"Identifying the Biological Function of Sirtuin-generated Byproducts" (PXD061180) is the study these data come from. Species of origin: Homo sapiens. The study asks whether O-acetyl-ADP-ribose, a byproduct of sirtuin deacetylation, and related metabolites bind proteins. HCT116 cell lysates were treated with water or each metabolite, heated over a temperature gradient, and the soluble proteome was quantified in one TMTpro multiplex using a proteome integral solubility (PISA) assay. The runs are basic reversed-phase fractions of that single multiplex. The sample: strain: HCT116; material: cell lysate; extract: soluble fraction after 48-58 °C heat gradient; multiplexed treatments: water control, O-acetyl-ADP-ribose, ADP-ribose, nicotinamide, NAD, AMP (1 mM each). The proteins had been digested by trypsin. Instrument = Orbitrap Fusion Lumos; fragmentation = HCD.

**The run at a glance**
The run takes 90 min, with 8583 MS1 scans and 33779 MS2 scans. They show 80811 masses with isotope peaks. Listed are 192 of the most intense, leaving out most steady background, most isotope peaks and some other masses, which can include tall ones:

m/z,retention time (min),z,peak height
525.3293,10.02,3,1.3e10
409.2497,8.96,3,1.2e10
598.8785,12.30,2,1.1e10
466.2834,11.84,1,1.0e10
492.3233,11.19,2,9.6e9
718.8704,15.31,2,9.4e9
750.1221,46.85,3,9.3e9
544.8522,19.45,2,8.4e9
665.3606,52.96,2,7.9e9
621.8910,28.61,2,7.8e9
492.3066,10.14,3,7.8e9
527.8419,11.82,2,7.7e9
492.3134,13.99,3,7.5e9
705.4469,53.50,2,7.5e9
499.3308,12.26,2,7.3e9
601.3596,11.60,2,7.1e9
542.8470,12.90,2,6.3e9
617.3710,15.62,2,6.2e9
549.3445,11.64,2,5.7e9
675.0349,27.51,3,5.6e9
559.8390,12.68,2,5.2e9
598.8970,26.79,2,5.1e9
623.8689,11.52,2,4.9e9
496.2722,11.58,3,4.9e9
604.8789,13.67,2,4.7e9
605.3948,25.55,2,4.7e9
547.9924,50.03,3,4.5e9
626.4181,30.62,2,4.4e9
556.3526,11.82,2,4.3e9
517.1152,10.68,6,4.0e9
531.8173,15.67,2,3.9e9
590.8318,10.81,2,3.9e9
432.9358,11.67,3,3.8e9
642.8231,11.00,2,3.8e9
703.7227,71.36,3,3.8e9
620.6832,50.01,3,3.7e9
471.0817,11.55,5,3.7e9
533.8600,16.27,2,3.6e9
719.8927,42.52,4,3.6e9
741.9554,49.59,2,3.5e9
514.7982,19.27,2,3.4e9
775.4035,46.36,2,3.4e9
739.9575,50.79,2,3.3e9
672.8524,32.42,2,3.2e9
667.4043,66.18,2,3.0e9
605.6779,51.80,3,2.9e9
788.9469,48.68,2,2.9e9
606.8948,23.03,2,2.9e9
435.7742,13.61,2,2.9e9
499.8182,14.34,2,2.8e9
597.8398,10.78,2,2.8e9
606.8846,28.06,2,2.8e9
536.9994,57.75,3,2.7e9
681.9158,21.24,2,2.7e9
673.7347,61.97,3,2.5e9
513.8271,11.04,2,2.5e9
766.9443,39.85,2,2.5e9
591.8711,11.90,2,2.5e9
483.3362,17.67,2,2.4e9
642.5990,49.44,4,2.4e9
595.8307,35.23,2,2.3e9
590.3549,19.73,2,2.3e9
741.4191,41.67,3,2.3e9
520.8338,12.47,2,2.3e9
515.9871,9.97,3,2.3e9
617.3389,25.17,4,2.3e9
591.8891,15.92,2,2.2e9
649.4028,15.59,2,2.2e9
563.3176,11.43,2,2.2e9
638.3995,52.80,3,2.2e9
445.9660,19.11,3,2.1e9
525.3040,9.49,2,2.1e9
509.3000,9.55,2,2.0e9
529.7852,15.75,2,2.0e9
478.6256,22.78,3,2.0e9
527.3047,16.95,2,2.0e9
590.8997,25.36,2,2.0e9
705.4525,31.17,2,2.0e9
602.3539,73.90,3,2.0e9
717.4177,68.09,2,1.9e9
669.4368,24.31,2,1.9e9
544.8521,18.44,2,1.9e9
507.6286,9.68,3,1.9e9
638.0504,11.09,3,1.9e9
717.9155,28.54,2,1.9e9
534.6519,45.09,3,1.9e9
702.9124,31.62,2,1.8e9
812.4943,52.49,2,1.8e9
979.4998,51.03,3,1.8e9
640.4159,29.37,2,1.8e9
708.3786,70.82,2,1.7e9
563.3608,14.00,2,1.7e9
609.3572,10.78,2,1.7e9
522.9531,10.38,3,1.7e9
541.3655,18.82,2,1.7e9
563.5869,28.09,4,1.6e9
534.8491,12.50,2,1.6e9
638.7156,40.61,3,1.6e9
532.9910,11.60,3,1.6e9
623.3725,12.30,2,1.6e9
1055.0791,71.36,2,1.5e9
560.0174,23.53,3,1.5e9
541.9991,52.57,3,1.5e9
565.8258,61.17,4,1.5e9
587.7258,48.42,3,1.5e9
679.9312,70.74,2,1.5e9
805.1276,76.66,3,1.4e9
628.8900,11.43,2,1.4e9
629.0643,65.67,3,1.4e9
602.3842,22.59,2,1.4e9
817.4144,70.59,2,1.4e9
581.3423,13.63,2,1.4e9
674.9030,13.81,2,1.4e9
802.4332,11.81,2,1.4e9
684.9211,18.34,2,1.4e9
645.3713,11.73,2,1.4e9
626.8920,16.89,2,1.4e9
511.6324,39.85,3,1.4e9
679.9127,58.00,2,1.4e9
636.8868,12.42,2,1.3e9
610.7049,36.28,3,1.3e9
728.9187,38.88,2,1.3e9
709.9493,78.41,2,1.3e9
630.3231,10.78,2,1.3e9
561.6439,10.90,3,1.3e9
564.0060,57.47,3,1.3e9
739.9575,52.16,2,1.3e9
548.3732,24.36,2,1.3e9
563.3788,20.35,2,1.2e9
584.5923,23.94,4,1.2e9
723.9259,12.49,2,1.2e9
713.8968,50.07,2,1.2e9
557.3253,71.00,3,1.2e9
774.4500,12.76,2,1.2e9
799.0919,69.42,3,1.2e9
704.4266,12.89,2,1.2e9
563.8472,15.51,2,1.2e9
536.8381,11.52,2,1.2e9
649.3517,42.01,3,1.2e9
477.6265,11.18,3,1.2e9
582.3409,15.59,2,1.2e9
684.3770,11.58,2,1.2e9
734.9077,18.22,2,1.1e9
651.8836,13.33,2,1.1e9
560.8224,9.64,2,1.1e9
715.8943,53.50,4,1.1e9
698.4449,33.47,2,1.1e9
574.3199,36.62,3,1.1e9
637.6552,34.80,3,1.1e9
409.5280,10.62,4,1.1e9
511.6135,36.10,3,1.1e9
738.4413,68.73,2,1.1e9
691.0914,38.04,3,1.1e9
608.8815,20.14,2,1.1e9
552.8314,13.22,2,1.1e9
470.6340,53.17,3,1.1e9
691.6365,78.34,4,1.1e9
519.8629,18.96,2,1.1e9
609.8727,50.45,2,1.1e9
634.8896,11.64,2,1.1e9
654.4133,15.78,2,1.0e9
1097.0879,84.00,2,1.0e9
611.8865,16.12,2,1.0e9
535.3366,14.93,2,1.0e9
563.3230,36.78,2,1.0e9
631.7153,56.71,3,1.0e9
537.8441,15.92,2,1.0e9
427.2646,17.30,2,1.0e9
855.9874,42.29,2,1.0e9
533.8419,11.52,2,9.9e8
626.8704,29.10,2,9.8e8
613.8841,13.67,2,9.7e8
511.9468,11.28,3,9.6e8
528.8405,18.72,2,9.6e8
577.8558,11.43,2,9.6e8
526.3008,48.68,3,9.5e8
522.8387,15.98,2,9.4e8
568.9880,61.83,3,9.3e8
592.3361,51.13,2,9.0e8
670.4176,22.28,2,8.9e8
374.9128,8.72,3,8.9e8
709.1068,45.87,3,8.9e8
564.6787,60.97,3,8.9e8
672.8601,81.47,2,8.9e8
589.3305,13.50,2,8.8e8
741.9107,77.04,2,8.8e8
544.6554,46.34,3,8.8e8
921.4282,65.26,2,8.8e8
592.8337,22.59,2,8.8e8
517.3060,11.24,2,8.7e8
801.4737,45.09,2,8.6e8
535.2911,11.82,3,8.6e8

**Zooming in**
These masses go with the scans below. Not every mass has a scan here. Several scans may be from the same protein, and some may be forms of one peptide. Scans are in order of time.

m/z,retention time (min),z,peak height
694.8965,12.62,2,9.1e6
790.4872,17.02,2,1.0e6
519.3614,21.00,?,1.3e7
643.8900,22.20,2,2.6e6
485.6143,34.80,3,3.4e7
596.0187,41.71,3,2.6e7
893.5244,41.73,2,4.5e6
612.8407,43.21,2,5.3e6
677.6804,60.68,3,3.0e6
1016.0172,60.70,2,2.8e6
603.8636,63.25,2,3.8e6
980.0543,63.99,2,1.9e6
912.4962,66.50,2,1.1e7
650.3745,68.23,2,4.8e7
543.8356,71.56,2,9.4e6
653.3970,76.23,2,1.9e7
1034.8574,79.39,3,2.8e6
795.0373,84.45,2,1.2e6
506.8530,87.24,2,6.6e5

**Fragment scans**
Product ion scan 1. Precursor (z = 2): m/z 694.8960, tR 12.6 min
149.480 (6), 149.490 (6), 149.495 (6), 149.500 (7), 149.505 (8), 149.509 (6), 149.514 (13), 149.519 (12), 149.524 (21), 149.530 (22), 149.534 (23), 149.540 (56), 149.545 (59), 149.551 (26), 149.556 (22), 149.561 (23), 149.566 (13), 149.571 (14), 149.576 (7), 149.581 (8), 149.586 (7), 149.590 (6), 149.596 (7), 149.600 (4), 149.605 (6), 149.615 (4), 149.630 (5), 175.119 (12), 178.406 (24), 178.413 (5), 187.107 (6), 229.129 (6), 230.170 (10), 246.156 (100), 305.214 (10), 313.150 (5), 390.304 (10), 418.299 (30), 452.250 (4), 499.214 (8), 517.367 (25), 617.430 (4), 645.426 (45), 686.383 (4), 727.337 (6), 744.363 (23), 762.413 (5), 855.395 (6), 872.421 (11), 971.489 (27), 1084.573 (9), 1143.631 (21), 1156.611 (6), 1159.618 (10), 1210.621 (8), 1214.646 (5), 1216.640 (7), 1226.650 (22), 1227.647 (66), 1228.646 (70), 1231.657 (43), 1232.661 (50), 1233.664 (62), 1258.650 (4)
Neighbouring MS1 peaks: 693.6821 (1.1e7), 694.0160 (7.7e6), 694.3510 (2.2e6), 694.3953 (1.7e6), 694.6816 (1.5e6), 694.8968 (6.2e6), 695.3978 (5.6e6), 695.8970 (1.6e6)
Identified fragments:
175.12 → y1 +R
246.16 → y2 +A
744.36 → y7
872.42 → y8 +Q
971.49 → y9 +V
418.30 → b1 +(tmtpro)-L
517.37 → b2 +V
645.43 → b3 +Q
1143.63 → b8
229.13 → y2-NH3
727.34 → y7-NH3
855.40 → y8-NH3
390.30 → a1
617.43 → a3
686.38 → p-NH3 2+
313.15 → int. QPS
499.21 → int. PSQAD
305.21 → tag ion
Rank 1: (tmtpro)-LVQPSQADAR (confidence 99%)
Protein: tRNA (guanine(26)-N(2))-dimethyltransferase (TRMT1, Q9NXH9)

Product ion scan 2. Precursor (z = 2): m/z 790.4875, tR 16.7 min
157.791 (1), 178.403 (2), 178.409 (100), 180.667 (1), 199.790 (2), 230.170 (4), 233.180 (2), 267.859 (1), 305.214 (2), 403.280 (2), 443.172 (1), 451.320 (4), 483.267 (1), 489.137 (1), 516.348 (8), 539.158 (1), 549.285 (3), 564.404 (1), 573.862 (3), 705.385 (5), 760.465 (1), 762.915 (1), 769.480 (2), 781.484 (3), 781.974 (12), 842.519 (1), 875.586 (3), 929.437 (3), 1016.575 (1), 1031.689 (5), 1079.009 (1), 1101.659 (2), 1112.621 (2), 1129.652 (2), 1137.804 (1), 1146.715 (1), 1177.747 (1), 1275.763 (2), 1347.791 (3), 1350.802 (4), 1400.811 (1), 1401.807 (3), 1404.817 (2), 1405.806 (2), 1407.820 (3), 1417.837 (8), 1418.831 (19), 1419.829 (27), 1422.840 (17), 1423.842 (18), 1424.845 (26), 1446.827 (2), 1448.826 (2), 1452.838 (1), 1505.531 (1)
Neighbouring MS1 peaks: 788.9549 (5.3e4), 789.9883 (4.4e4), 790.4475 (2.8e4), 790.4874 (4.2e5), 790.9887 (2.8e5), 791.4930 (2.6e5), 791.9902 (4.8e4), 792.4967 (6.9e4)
Identified fragments:
451.32 → y1 +K(tmtpro)
564.40 → y2 +I
875.59 → y5 +TPL
1031.69 → y6 +R
516.35 → y6 2+
1146.72 → y7 +D
573.86 → y7 2+
549.29 → b2 +(tmtpro)-ED
705.39 → b3 +R
1016.58 → b6 +TPL
1129.65 → b7 +I
1112.62 → b7-NH3
1101.66 → a7
781.48 → p-H2O 2+
781.97 → p-NH3 2+
305.21 → tag ion
Rank 1: (tmtpro)-EDRTPLIK(tmtpro) (confidence 55%)

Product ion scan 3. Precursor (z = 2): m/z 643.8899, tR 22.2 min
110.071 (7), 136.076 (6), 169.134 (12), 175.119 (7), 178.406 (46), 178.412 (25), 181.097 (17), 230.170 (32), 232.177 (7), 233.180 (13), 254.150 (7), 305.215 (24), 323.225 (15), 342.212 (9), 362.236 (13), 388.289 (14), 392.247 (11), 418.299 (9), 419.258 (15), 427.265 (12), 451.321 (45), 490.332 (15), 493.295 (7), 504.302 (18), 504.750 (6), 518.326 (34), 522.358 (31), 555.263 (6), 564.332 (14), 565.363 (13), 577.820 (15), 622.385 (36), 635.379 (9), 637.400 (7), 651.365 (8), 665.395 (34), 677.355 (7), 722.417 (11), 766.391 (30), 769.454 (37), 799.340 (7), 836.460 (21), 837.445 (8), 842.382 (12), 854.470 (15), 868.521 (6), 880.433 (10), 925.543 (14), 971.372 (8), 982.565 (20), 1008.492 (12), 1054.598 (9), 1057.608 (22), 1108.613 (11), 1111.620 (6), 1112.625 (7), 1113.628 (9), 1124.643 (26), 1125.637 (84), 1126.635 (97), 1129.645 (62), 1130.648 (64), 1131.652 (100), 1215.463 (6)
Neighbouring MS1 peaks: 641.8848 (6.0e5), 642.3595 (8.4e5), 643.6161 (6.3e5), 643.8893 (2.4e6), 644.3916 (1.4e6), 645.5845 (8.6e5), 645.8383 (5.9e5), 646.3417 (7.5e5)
Identified fragments:
451.32 → y1 +K(tmtpro)
565.36 → y2 +N
622.39 → y3 +G
769.45 → y4 +F
868.52 → y5 +V
925.54 → y6 +G
362.24 → b1 +(tmtpro)-G
419.26 → b2 +G
518.33 → b3 +V
665.40 → b4 +F
722.42 → b5 +G
836.46 → b6 +N
490.33 → a3
637.40 → a4
635.38 → p-NH3 2+
305.22 → tag ion
Rank 1: (tmtpro)-GGVFGNK(tmtpro) (confidence 99%)
Protein: V-type proton ATPase subunit S1 (ATP6AP1, Q15904)

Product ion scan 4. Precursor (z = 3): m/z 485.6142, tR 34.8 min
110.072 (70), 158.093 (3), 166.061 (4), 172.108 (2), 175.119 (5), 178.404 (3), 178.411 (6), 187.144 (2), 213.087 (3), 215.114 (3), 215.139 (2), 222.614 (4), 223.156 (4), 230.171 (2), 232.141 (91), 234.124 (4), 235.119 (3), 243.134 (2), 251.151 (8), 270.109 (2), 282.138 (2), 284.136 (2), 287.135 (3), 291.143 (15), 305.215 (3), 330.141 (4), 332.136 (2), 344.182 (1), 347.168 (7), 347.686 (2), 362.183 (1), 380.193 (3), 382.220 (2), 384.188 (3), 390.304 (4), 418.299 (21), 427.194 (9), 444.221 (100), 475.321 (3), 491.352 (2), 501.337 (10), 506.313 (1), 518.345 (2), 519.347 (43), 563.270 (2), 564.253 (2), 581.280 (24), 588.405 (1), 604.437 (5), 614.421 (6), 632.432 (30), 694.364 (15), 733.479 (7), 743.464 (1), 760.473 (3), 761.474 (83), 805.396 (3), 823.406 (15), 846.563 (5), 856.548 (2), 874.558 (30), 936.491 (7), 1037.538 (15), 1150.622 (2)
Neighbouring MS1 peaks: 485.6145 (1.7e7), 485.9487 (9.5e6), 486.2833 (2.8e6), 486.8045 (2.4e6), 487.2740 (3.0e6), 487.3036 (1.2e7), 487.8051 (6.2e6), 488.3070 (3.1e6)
Identified fragments:
175.12 → y1 +R
232.14 → y2 +G
347.17 → y3 +D
444.22 → y4 +P
222.61 → y4 2+
581.28 → y5 +H
291.14 → y5 2+
694.36 → y6 +L
347.69 → y6 2+
823.41 → y7 +E
936.49 → y8 +I
1037.54 → y9 +T
418.30 → b1 +(tmtpro)-L
519.35 → b2 +T
632.43 → b3 +I
761.47 → b4 +E
874.56 → b5 +L
506.31 → b6 2+ +H
158.09 → y1-NH3
215.11 → y2-NH3
330.14 → y3-NH3
427.19 → y4-NH3
563.27 → y5-H2O
564.25 → y5-NH3
282.14 → y5-H2O 2+
805.40 → y7-H2O
501.34 → b2-H2O
614.42 → b3-H2O
743.46 → b4-H2O
856.55 → b5-H2O
390.30 → a1
491.35 → a2
604.44 → a3
733.48 → a4
846.56 → a5
187.14 → int. TI-CO
213.09 → int. PD
215.14 → int. TI
223.16 → int. LH-CO
235.12 → int. HP
243.13 → int. IE
251.15 → int. LH
270.11 → int. PDG
344.18 → int. TIE
362.18 → int. ELH-H2O
380.19 → int. ELH
110.07 → immonium H
305.22 → tag ion
Rank 1: (tmtpro)-LTIELHPDGR (confidence 99%)
Protein: Transcription initiation factor TFIID subunit 7 (TAF7, Q15545)

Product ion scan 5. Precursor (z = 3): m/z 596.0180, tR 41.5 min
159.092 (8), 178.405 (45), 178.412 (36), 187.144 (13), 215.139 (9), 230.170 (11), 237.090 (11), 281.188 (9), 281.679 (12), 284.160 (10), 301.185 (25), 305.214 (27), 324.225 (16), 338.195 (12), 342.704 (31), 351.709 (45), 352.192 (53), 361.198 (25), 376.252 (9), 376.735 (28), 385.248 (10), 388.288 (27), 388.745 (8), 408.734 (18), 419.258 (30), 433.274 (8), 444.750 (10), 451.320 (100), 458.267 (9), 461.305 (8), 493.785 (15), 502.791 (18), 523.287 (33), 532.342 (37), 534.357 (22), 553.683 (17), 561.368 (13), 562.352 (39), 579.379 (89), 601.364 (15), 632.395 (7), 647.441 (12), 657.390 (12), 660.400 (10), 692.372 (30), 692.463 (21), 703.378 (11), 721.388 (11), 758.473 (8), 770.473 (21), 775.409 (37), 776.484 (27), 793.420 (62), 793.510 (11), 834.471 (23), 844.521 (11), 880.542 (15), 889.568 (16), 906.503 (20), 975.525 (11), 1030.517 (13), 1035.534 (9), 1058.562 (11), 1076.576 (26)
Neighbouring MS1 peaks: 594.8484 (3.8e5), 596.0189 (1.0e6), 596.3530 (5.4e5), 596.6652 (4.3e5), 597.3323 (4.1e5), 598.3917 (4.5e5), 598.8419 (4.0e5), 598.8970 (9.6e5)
Identified fragments:
451.32 → y1 +K(tmtpro)
579.38 → y2 +Q
692.46 → y3 +I
793.51 → y4 +T
880.54 → y5 +S
419.26 → b1 +(tmtpro)-N
532.34 → b2 +I
692.37 → b3 +C(cam)
793.42 → b4 +T
906.50 → b5 +L
561.37 → y2-H2O
562.35 → y2-NH3
281.68 → y2-NH3 2+
776.48 → y4-NH3
388.75 → y4-NH3 2+
775.41 → b4-H2O
975.53 → b6-H2O
1076.58 → b7-H2O
187.14 → int. TL-CO
215.14 → int. TL
305.21 → tag ion
Rank 1: (tmtpro)-NIC(cam)TLSTIQK(tmtpro) (confidence 99%)
Protein: WD repeat domain phosphoinositide-interacting protein 1 (WIPI1, Q5MNZ9)

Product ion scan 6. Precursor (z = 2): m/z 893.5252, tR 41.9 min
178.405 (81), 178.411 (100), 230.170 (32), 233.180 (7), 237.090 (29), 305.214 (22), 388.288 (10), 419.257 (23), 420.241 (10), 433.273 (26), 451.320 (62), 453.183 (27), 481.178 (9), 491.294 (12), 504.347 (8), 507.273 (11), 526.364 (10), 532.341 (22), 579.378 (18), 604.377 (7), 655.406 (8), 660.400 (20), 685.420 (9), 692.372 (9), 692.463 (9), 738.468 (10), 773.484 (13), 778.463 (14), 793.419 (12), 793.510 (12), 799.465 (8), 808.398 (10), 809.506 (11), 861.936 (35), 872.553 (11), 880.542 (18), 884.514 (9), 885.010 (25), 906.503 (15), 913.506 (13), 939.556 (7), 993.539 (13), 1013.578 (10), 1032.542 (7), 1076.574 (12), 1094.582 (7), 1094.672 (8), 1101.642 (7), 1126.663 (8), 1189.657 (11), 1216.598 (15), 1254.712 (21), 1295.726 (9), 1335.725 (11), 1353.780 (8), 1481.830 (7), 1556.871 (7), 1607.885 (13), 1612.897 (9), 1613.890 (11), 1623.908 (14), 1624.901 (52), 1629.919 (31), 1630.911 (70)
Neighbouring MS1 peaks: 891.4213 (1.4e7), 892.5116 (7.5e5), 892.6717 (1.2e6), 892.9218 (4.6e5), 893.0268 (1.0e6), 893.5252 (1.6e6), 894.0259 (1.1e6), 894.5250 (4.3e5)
The same neutral mass as scan 5, at another charge and at about the same time. The peaks in common include that scan's b3, b4, b5, y1, y2, y3, y4 and y5.
Identified fragments:
451.32 → y1 +K(tmtpro)
579.38 → y2 +Q
692.46 → y3 +I
793.51 → y4 +T
880.54 → y5 +S
1094.67 → y7 +TL
1254.71 → y8 +C(cam)
419.26 → b1 +(tmtpro)-N
532.34 → b2 +I
692.37 → b3 +C(cam)
793.42 → b4 +T
906.50 → b5 +L
993.54 → b6 +S
1094.58 → b7 +T
1335.73 → b9 +IQ
1076.57 → b7-H2O
1189.66 → b8-H2O
504.35 → a2
884.51 → p-H2O 2+
885.01 → p-NH3 2+
305.21 → tag ion
Rank 1: (tmtpro)-NIC(cam)TLSTIQK(tmtpro) (confidence 99%)
Protein: WD repeat domain phosphoinositide-interacting protein 1 (WIPI1, Q5MNZ9)

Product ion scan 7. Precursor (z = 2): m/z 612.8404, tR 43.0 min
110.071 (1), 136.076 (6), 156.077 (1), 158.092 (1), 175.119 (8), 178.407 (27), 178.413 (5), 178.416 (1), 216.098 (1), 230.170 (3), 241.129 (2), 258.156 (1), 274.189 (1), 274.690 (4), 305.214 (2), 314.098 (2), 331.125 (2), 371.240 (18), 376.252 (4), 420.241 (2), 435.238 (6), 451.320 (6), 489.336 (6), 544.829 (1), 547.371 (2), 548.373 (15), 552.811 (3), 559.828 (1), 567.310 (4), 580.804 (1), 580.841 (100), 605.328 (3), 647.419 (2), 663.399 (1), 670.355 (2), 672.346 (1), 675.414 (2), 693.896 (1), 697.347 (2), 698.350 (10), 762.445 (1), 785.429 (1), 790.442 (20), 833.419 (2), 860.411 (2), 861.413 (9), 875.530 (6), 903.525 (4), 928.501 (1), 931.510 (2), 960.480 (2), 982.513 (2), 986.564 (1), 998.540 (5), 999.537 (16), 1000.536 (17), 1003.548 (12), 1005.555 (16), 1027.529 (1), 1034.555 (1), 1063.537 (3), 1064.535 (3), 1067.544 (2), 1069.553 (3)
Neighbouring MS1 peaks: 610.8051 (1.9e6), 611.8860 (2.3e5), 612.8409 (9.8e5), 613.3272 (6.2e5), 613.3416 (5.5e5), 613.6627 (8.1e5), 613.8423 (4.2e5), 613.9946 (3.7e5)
Identified fragments:
175.12 → y1 +R
435.24 → y3 +IM(ox)
376.25 → b1 +(tmtpro)-A
489.34 → b2 +L
675.41 → b3 +W
790.44 → b4 +D
903.53 → b5 +I
158.09 → y1-NH3
258.16 → y2-CH4SO
371.24 → y3-CH4SO
672.35 → y5-CH4SO
785.43 → y6-CH4SO
986.56 → b6-CH4SO
647.42 → a3
762.45 → a4
875.53 → a5
580.84 → p-CH4SO 2+
305.21 → tag ion
Rank 1: (tmtpro)-ALWDIM(ox)R (confidence 75%)
Protein: tRNA (guanine(26)-N(2))-dimethyltransferase (TRMT1, Q9NXH9), if the peptide is right

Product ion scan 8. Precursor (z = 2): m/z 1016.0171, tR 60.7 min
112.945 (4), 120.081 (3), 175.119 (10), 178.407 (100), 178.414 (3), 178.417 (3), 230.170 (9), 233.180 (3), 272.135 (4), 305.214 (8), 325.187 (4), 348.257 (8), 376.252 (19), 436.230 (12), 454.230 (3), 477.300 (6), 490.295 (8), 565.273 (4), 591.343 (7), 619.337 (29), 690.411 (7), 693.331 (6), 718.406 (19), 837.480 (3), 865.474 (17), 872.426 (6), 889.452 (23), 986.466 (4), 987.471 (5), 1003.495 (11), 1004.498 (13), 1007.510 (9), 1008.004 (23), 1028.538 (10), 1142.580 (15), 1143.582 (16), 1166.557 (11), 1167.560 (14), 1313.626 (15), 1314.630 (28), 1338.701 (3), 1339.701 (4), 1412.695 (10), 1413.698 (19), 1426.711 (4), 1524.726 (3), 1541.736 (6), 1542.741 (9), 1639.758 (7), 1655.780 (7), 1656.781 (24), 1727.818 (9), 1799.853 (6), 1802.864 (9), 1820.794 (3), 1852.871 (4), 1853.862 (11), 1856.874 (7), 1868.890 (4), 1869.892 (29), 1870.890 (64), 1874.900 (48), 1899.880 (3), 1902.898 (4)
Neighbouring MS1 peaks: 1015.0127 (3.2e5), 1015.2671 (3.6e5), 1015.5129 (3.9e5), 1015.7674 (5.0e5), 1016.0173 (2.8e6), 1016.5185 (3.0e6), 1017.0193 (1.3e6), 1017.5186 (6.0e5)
Identified fragments:
175.12 → y1 +R
436.23 → y3 +FN
565.27 → y4 +E
693.33 → y5 +Q
889.45 → y7 +PV
1003.50 → y8 +N
1166.56 → y9 +Y
1313.63 → y10 +F
1412.70 → y11 +V
1541.74 → y12 +E
1655.78 → y13 +N
376.25 → b1 +(tmtpro)-A
490.30 → b2 +N
619.34 → b3 +E
718.41 → b4 +V
865.47 → b5 +F
1028.54 → b6 +Y
1142.58 → b7 +N
1338.70 → b9 +PV
272.14 → y2-NH3
872.43 → y7-NH3
986.47 → y8-NH3
348.26 → a1
591.34 → a3
690.41 → a4
837.48 → a5
1007.51 → p-NH3 2+
325.19 → int. PVQ
454.23 → int. PVQE
120.08 → immonium F
305.21 → tag ion
1004.50 → y8 M+1
1143.58 → b7 M+1
1167.56 → y9 M+1
1339.70 → b9 M+1
1542.74 → y12 M+1
Rank 1: (tmtpro)-ANEVFYNPVQEFNR (confidence 99%)
Protein: tRNA (guanine(26)-N(2))-dimethyltransferase (TRMT1, Q9NXH9)

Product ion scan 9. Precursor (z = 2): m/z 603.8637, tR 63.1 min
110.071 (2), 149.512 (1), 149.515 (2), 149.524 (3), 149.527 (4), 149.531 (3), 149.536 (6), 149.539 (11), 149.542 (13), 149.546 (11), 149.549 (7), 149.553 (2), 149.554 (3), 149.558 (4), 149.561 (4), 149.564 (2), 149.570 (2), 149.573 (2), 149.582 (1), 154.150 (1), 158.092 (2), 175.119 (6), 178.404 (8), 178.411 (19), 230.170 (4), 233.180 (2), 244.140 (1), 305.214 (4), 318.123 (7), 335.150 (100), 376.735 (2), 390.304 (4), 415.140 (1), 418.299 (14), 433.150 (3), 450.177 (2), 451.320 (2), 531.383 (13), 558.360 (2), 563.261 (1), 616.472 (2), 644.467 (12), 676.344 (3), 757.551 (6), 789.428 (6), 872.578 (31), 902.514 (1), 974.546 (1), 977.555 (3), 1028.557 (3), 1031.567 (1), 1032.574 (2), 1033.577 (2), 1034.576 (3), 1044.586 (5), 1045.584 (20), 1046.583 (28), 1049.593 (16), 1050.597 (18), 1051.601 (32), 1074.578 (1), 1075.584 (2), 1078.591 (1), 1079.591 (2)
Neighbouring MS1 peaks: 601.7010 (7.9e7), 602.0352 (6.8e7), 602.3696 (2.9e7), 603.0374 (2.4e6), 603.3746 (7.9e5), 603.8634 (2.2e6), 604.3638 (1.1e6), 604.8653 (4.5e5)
Identified fragments:
175.12 → y1 +R
335.15 → y2 +C(cam)
450.18 → y3 +D
563.26 → y4 +L
676.34 → y5 +L
789.43 → y6 +L
418.30 → b1 +(tmtpro)-L
531.38 → b2 +L
644.47 → b3 +L
757.55 → b4 +L
872.58 → b5 +D
158.09 → y1-NH3
318.12 → y2-NH3
433.15 → y3-NH3
390.30 → a1
616.47 → a3
305.21 → tag ion
Rank 1: (tmtpro)-LLLLDC(cam)R (confidence 99%)
Protein: Dual specificity protein phosphatase 9 (DUSP9, Q99956) (or a close relative)

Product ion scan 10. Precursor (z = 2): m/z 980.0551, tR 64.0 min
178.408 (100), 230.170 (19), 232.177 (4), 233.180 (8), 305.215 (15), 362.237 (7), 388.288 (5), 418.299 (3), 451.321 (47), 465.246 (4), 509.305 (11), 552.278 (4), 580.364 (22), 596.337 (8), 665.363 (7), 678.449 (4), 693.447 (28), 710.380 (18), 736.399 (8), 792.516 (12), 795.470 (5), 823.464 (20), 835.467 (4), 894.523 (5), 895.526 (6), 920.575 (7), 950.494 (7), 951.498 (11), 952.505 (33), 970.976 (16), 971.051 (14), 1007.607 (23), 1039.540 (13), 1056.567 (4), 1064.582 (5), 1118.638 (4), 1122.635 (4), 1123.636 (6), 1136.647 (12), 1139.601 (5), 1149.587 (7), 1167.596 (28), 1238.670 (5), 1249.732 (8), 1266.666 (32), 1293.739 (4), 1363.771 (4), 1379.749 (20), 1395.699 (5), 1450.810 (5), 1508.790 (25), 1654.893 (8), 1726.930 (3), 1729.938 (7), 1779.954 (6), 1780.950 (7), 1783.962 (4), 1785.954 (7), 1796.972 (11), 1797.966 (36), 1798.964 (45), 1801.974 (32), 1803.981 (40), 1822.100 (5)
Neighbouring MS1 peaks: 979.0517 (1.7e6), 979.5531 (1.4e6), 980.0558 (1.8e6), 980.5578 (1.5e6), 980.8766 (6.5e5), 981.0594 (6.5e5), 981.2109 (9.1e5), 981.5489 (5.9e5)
Identified fragments:
451.32 → y1 +K(tmtpro)
580.36 → y2 +E
693.45 → y3 +L
792.52 → y4 +V
920.58 → y5 +Q
1007.61 → y6 +S
1136.65 → y7 +E
1249.73 → y8 +L
1363.77 → y9 +N
1450.81 → y10 +S
362.24 → b1 +(tmtpro)-G
509.31 → b2 +F
596.34 → b3 +S
710.38 → b4 +N
823.46 → b5 +L
952.51 → b6 +E
1039.54 → b7 +S
1167.60 → b8 +Q
1266.67 → b9 +V
1379.75 → b10 +L
1508.79 → b11 +E
1118.64 → y7-H2O
1149.59 → b8-H2O
795.47 → a5
1139.60 → a8
1238.67 → a9
971.05 → p-H2O 2+
305.22 → tag ion
Rank 1: (tmtpro)-GFSNLESQVLEK(tmtpro) (confidence 99%)
Protein: Tubulin-specific chaperone C (TBCC, Q15814)

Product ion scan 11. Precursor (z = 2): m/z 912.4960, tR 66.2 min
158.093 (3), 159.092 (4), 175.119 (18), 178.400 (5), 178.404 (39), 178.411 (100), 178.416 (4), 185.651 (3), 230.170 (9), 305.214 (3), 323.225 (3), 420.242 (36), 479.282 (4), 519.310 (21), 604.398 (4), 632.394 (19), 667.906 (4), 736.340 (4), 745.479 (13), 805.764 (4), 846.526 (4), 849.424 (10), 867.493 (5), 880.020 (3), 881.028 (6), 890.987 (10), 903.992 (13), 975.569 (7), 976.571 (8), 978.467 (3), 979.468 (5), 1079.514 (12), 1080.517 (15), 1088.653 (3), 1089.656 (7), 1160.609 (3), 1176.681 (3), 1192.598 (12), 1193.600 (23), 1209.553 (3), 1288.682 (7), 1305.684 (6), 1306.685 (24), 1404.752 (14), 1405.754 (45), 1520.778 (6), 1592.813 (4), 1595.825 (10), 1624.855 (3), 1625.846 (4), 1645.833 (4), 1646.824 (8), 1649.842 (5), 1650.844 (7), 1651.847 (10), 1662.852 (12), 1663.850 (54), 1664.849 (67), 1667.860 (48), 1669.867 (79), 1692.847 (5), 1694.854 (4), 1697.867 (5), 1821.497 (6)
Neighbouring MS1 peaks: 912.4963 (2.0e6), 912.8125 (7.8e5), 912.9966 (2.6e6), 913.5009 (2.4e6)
Identified fragments:
175.12 → y1 +R
736.34 → y6
849.42 → y7 +L
978.47 → y8 +E
1079.51 → y9 +T
1192.60 → y10 +L
1305.68 → y11 +L
1404.75 → y12 +V
420.24 → b1 +(tmtpro)-D
519.31 → b2 +V
632.39 → b3 +L
745.48 → b4 +L
846.53 → b5 +T
975.57 → b6 +E
1088.65 → b7 +L
158.09 → y1-NH3
604.40 → a3
305.21 → tag ion
976.57 → b6 M+1
1080.52 → y9 M+1
Rank 1: (tmtpro)-DVLLTELSNC(cam)TVR (confidence 99%)
Protein: Tubulin-specific chaperone C (TBCC, Q15814)

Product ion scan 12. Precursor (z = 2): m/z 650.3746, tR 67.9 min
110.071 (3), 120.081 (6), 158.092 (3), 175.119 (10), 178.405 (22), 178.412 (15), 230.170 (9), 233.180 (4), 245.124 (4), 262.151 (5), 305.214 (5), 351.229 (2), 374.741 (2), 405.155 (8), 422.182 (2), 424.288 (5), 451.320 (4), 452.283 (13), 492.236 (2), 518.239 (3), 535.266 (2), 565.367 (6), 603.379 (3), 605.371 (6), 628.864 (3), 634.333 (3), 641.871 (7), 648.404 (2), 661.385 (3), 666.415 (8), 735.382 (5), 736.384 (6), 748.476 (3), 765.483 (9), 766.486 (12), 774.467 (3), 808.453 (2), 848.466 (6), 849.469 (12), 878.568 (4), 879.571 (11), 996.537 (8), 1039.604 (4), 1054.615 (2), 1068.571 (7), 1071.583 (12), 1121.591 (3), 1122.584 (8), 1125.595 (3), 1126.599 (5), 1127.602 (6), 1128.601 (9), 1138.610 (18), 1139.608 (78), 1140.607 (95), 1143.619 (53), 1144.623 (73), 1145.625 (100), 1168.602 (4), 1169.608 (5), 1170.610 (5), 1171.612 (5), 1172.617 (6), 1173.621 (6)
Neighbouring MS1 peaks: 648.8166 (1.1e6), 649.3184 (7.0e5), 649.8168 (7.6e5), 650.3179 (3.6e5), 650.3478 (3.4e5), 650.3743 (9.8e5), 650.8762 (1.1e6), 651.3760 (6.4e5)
Identified fragments:
175.12 → y1 +R
262.15 → y2 +S
422.18 → y3 +C(cam)
535.27 → y4 +L
634.33 → y5 +V
735.38 → y6 +T
848.47 → y7 +L
452.28 → b1 +(tmtpro)-F
565.37 → b2 +L
666.42 → b3 +T
765.48 → b4 +V
878.57 → b5 +L
158.09 → y1-NH3
245.12 → y2-NH3
405.16 → y3-NH3
518.24 → y4-NH3
648.40 → b3-H2O
424.29 → a1
120.08 → immonium F
305.21 → tag ion
Rank 1: (tmtpro)-FLTVLC(cam)SR (confidence 90%)
Protein: Annexin A4 (ANXA4, P09525)

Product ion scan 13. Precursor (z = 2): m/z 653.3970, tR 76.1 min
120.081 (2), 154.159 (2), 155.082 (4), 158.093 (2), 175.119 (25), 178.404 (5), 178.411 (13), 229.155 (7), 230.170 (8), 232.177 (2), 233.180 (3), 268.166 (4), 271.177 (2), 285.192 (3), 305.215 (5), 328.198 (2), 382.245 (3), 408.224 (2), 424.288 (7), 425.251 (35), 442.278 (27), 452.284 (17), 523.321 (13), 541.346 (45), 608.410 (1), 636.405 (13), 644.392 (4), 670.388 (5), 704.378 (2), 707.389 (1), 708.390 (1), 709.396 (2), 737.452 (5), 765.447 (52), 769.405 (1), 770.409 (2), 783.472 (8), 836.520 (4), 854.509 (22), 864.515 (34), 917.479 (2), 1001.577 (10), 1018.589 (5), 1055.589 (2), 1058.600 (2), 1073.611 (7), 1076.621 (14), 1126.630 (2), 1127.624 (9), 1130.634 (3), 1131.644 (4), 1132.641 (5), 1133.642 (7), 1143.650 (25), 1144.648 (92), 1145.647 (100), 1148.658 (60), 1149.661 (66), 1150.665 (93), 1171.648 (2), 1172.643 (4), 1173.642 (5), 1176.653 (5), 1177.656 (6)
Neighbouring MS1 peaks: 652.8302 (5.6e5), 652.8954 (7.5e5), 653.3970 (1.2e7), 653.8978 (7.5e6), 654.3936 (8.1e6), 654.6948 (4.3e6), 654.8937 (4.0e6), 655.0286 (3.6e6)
Identified fragments:
175.12 → y1 +R
442.28 → y4 +PGL
541.35 → y5 +V
271.18 → y5 2+
670.39 → y6 +E
783.47 → y7 +L
854.51 → y8 +A
452.28 → b1 +(tmtpro)-F
523.32 → b2 +A
636.41 → b3 +L
765.45 → b4 +E
864.52 → b5 +V
1018.59 → b7 +PG
158.09 → y1-NH3
328.20 → y3-NH3
425.25 → y4-NH3
424.29 → a1
608.41 → a3
737.45 → a4
836.52 → a5
644.39 → p-H2O 2+
268.17 → int. PGL
120.08 → immonium F
305.22 → tag ion
Rank 1: (tmtpro)-FALEVPGLR (confidence 99%)
Protein: tRNA (guanine(26)-N(2))-dimethyltransferase (TRMT1, Q9NXH9)

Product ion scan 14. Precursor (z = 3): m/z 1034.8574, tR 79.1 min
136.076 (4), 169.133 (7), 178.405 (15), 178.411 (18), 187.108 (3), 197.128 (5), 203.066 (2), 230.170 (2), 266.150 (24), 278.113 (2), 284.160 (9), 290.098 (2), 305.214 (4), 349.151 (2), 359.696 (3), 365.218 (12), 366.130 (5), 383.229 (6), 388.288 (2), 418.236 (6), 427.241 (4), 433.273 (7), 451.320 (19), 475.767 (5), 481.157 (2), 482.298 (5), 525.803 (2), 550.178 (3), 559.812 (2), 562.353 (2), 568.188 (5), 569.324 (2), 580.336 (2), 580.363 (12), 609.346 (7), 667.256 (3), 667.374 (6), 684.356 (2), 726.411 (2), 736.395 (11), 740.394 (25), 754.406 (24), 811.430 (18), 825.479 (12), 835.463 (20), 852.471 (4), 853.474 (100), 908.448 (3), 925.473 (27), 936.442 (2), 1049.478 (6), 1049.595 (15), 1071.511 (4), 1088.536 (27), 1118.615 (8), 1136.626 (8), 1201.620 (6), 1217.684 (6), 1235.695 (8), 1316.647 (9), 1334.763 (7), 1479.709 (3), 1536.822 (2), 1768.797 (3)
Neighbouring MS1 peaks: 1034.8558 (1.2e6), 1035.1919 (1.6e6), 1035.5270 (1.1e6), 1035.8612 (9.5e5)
Identified fragments:
451.32 → y1 +K(tmtpro)
580.36 → y2 +E
740.39 → y3 +C(cam)
811.43 → y4 +A
925.47 → y5 +N
1088.54 → y6 +Y
1201.62 → y7 +I
1316.65 → y8 +D
1479.71 → y9 +Y
1768.80 → y12 +SDS
433.27 → b1 +(tmtpro)-Q
580.34 → b2 +F
667.37 → b3 +S
754.41 → b4 +S
853.47 → b5 +V
1049.60 → b7 +PV
1136.63 → b8 +S
1235.70 → b9 +V
1334.76 → b10 +V
1536.82 → b12 +SD
562.35 → y2-H2O
908.45 → y5-NH3
1071.51 → y6-NH3
736.40 → b4-H2O
835.46 → b5-H2O
1118.62 → b8-H2O
1217.68 → b9-H2O
726.41 → a4
825.48 → a5
169.13 → int. VP-CO
187.11 → int. SV
197.13 → int. VP
203.07 → int. SD
266.15 → int. SVP-H2O
278.11 → int. YN
284.16 → int. SVP
290.10 → int. SDS
349.15 → int. YNA
366.13 → int. DSY
383.23 → int. SVPV
481.16 → int. DSYD
482.30 → int. PVSVV
136.08 → immonium Y
305.21 → tag ion
Rank 1: (tmtpro)-QFSSVPVSVVSDSYDIYNAC(cam)EK(tmtpro) (confidence 99%)
Protein: Nicotinamide phosphoribosyltransferase (NAMPT, P43490)

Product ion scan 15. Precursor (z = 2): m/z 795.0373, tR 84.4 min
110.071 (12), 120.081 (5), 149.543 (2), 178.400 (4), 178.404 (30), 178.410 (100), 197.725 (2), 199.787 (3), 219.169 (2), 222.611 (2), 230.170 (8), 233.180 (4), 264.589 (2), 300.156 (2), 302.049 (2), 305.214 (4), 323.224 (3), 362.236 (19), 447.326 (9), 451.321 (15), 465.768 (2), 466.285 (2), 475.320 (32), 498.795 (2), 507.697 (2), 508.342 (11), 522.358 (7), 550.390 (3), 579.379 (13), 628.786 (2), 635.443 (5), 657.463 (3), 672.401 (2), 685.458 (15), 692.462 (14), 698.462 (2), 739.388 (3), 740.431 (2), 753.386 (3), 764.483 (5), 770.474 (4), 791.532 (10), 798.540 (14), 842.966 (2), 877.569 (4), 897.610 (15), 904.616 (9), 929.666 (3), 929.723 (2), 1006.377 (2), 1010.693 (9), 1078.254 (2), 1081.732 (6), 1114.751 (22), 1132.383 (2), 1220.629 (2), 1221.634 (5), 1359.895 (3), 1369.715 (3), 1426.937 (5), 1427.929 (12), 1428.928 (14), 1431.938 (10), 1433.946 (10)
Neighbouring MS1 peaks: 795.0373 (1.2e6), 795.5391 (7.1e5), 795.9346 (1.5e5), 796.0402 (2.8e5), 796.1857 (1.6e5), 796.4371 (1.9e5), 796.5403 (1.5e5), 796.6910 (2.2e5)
Identified fragments:
451.32 → y1 +K(tmtpro)
508.34 → y2 +G
579.38 → y3 +A
692.46 → y4 +L
791.53 → y5 +V
904.62 → y6 +I
1114.75 → y8 +PL
362.24 → b1 +(tmtpro)-G
475.32 → b2 +L
685.46 → b4 +PL
798.54 → b5 +I
897.61 → b6 +V
1010.69 → b7 +L
1081.73 → b8 +A
447.33 → a2
657.46 → a4
305.21 → tag ion
Rank 1: (tmtpro)-GLPLIVLAGK(tmtpro) (confidence 99%)
Protein: Cytoplasmic aconitate hydratase (ACO1, P21399)

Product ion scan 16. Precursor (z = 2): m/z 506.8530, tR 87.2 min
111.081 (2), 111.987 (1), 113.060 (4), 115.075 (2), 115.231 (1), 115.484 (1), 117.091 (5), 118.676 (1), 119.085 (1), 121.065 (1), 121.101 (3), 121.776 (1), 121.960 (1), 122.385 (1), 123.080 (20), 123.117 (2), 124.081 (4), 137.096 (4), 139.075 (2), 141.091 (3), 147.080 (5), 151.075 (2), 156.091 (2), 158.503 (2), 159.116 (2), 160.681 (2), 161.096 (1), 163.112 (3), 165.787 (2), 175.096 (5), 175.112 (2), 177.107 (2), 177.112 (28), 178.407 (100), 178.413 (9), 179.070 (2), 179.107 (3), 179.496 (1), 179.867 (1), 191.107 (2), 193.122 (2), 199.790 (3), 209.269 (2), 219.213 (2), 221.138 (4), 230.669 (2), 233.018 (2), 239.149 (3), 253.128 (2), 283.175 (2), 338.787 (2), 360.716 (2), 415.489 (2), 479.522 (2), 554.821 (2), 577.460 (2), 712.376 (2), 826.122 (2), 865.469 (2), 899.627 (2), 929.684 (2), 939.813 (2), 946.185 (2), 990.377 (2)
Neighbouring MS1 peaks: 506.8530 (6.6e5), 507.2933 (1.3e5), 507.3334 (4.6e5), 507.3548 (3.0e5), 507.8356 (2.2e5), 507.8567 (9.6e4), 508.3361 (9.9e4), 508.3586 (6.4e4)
Identified fragments: none made
Rank 1: unknown

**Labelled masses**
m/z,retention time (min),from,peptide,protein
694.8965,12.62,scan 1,(tmtpro)-LVQPSQADAR,TRMT1
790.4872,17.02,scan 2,(tmtpro)-EDRTPLIK(tmtpro) (uncertain),-
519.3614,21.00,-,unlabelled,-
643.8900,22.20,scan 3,(tmtpro)-GGVFGNK(tmtpro),ATP6AP1
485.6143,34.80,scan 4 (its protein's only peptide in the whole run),(tmtpro)-LTIELHPDGR,TAF7 (rests on one peptide)
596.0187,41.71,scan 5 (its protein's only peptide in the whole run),(tmtpro)-NIC(cam)TLSTIQK(tmtpro),WIPI1 (rests on one peptide)
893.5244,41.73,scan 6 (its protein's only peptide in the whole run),(tmtpro)-NIC(cam)TLSTIQK(tmtpro),WIPI1 (rests on one peptide)
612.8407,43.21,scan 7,(tmtpro)-ALWDIM(ox)R (uncertain),"TRMT1, if the peptide is right"
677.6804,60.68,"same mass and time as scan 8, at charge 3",(tmtpro)-ANEVFYNPVQEFNR,TRMT1
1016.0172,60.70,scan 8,(tmtpro)-ANEVFYNPVQEFNR,TRMT1
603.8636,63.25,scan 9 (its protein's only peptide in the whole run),(tmtpro)-LLLLDC(cam)R,DUSP9 (or a close relative) (rests on one peptide)
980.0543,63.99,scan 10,(tmtpro)-GFSNLESQVLEK(tmtpro),TBCC
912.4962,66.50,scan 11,(tmtpro)-DVLLTELSNC(cam)TVR,TBCC
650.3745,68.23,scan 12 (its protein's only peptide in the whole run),(tmtpro)-FLTVLC(cam)SR,ANXA4 (rests on one peptide)
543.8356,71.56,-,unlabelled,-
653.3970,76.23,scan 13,(tmtpro)-FALEVPGLR,TRMT1
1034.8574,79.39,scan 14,(tmtpro)-QFSSVPVSVVSDSYDIYNAC(cam)EK(tmtpro),NAMPT
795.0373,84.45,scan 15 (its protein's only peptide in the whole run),(tmtpro)-GLPLIVLAGK(tmtpro),ACO1 (rests on one peptide)
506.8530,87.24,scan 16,unlabelled,-

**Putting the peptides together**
- Scans 1, 8 and 13: 3 peptides of tRNA (guanine(26)-N(2))-dimethyltransferase (TRMT1, Q9NXH9). These scans cover residues 69-82, 170-178 and 205-214 of its 659 residues. Scan 7 may belong here too.
- Scans 10 and 11: 2 peptides of Tubulin-specific chaperone C (TBCC, Q15814). These scans cover residues 185-196 and 205-217 of its 346 residues.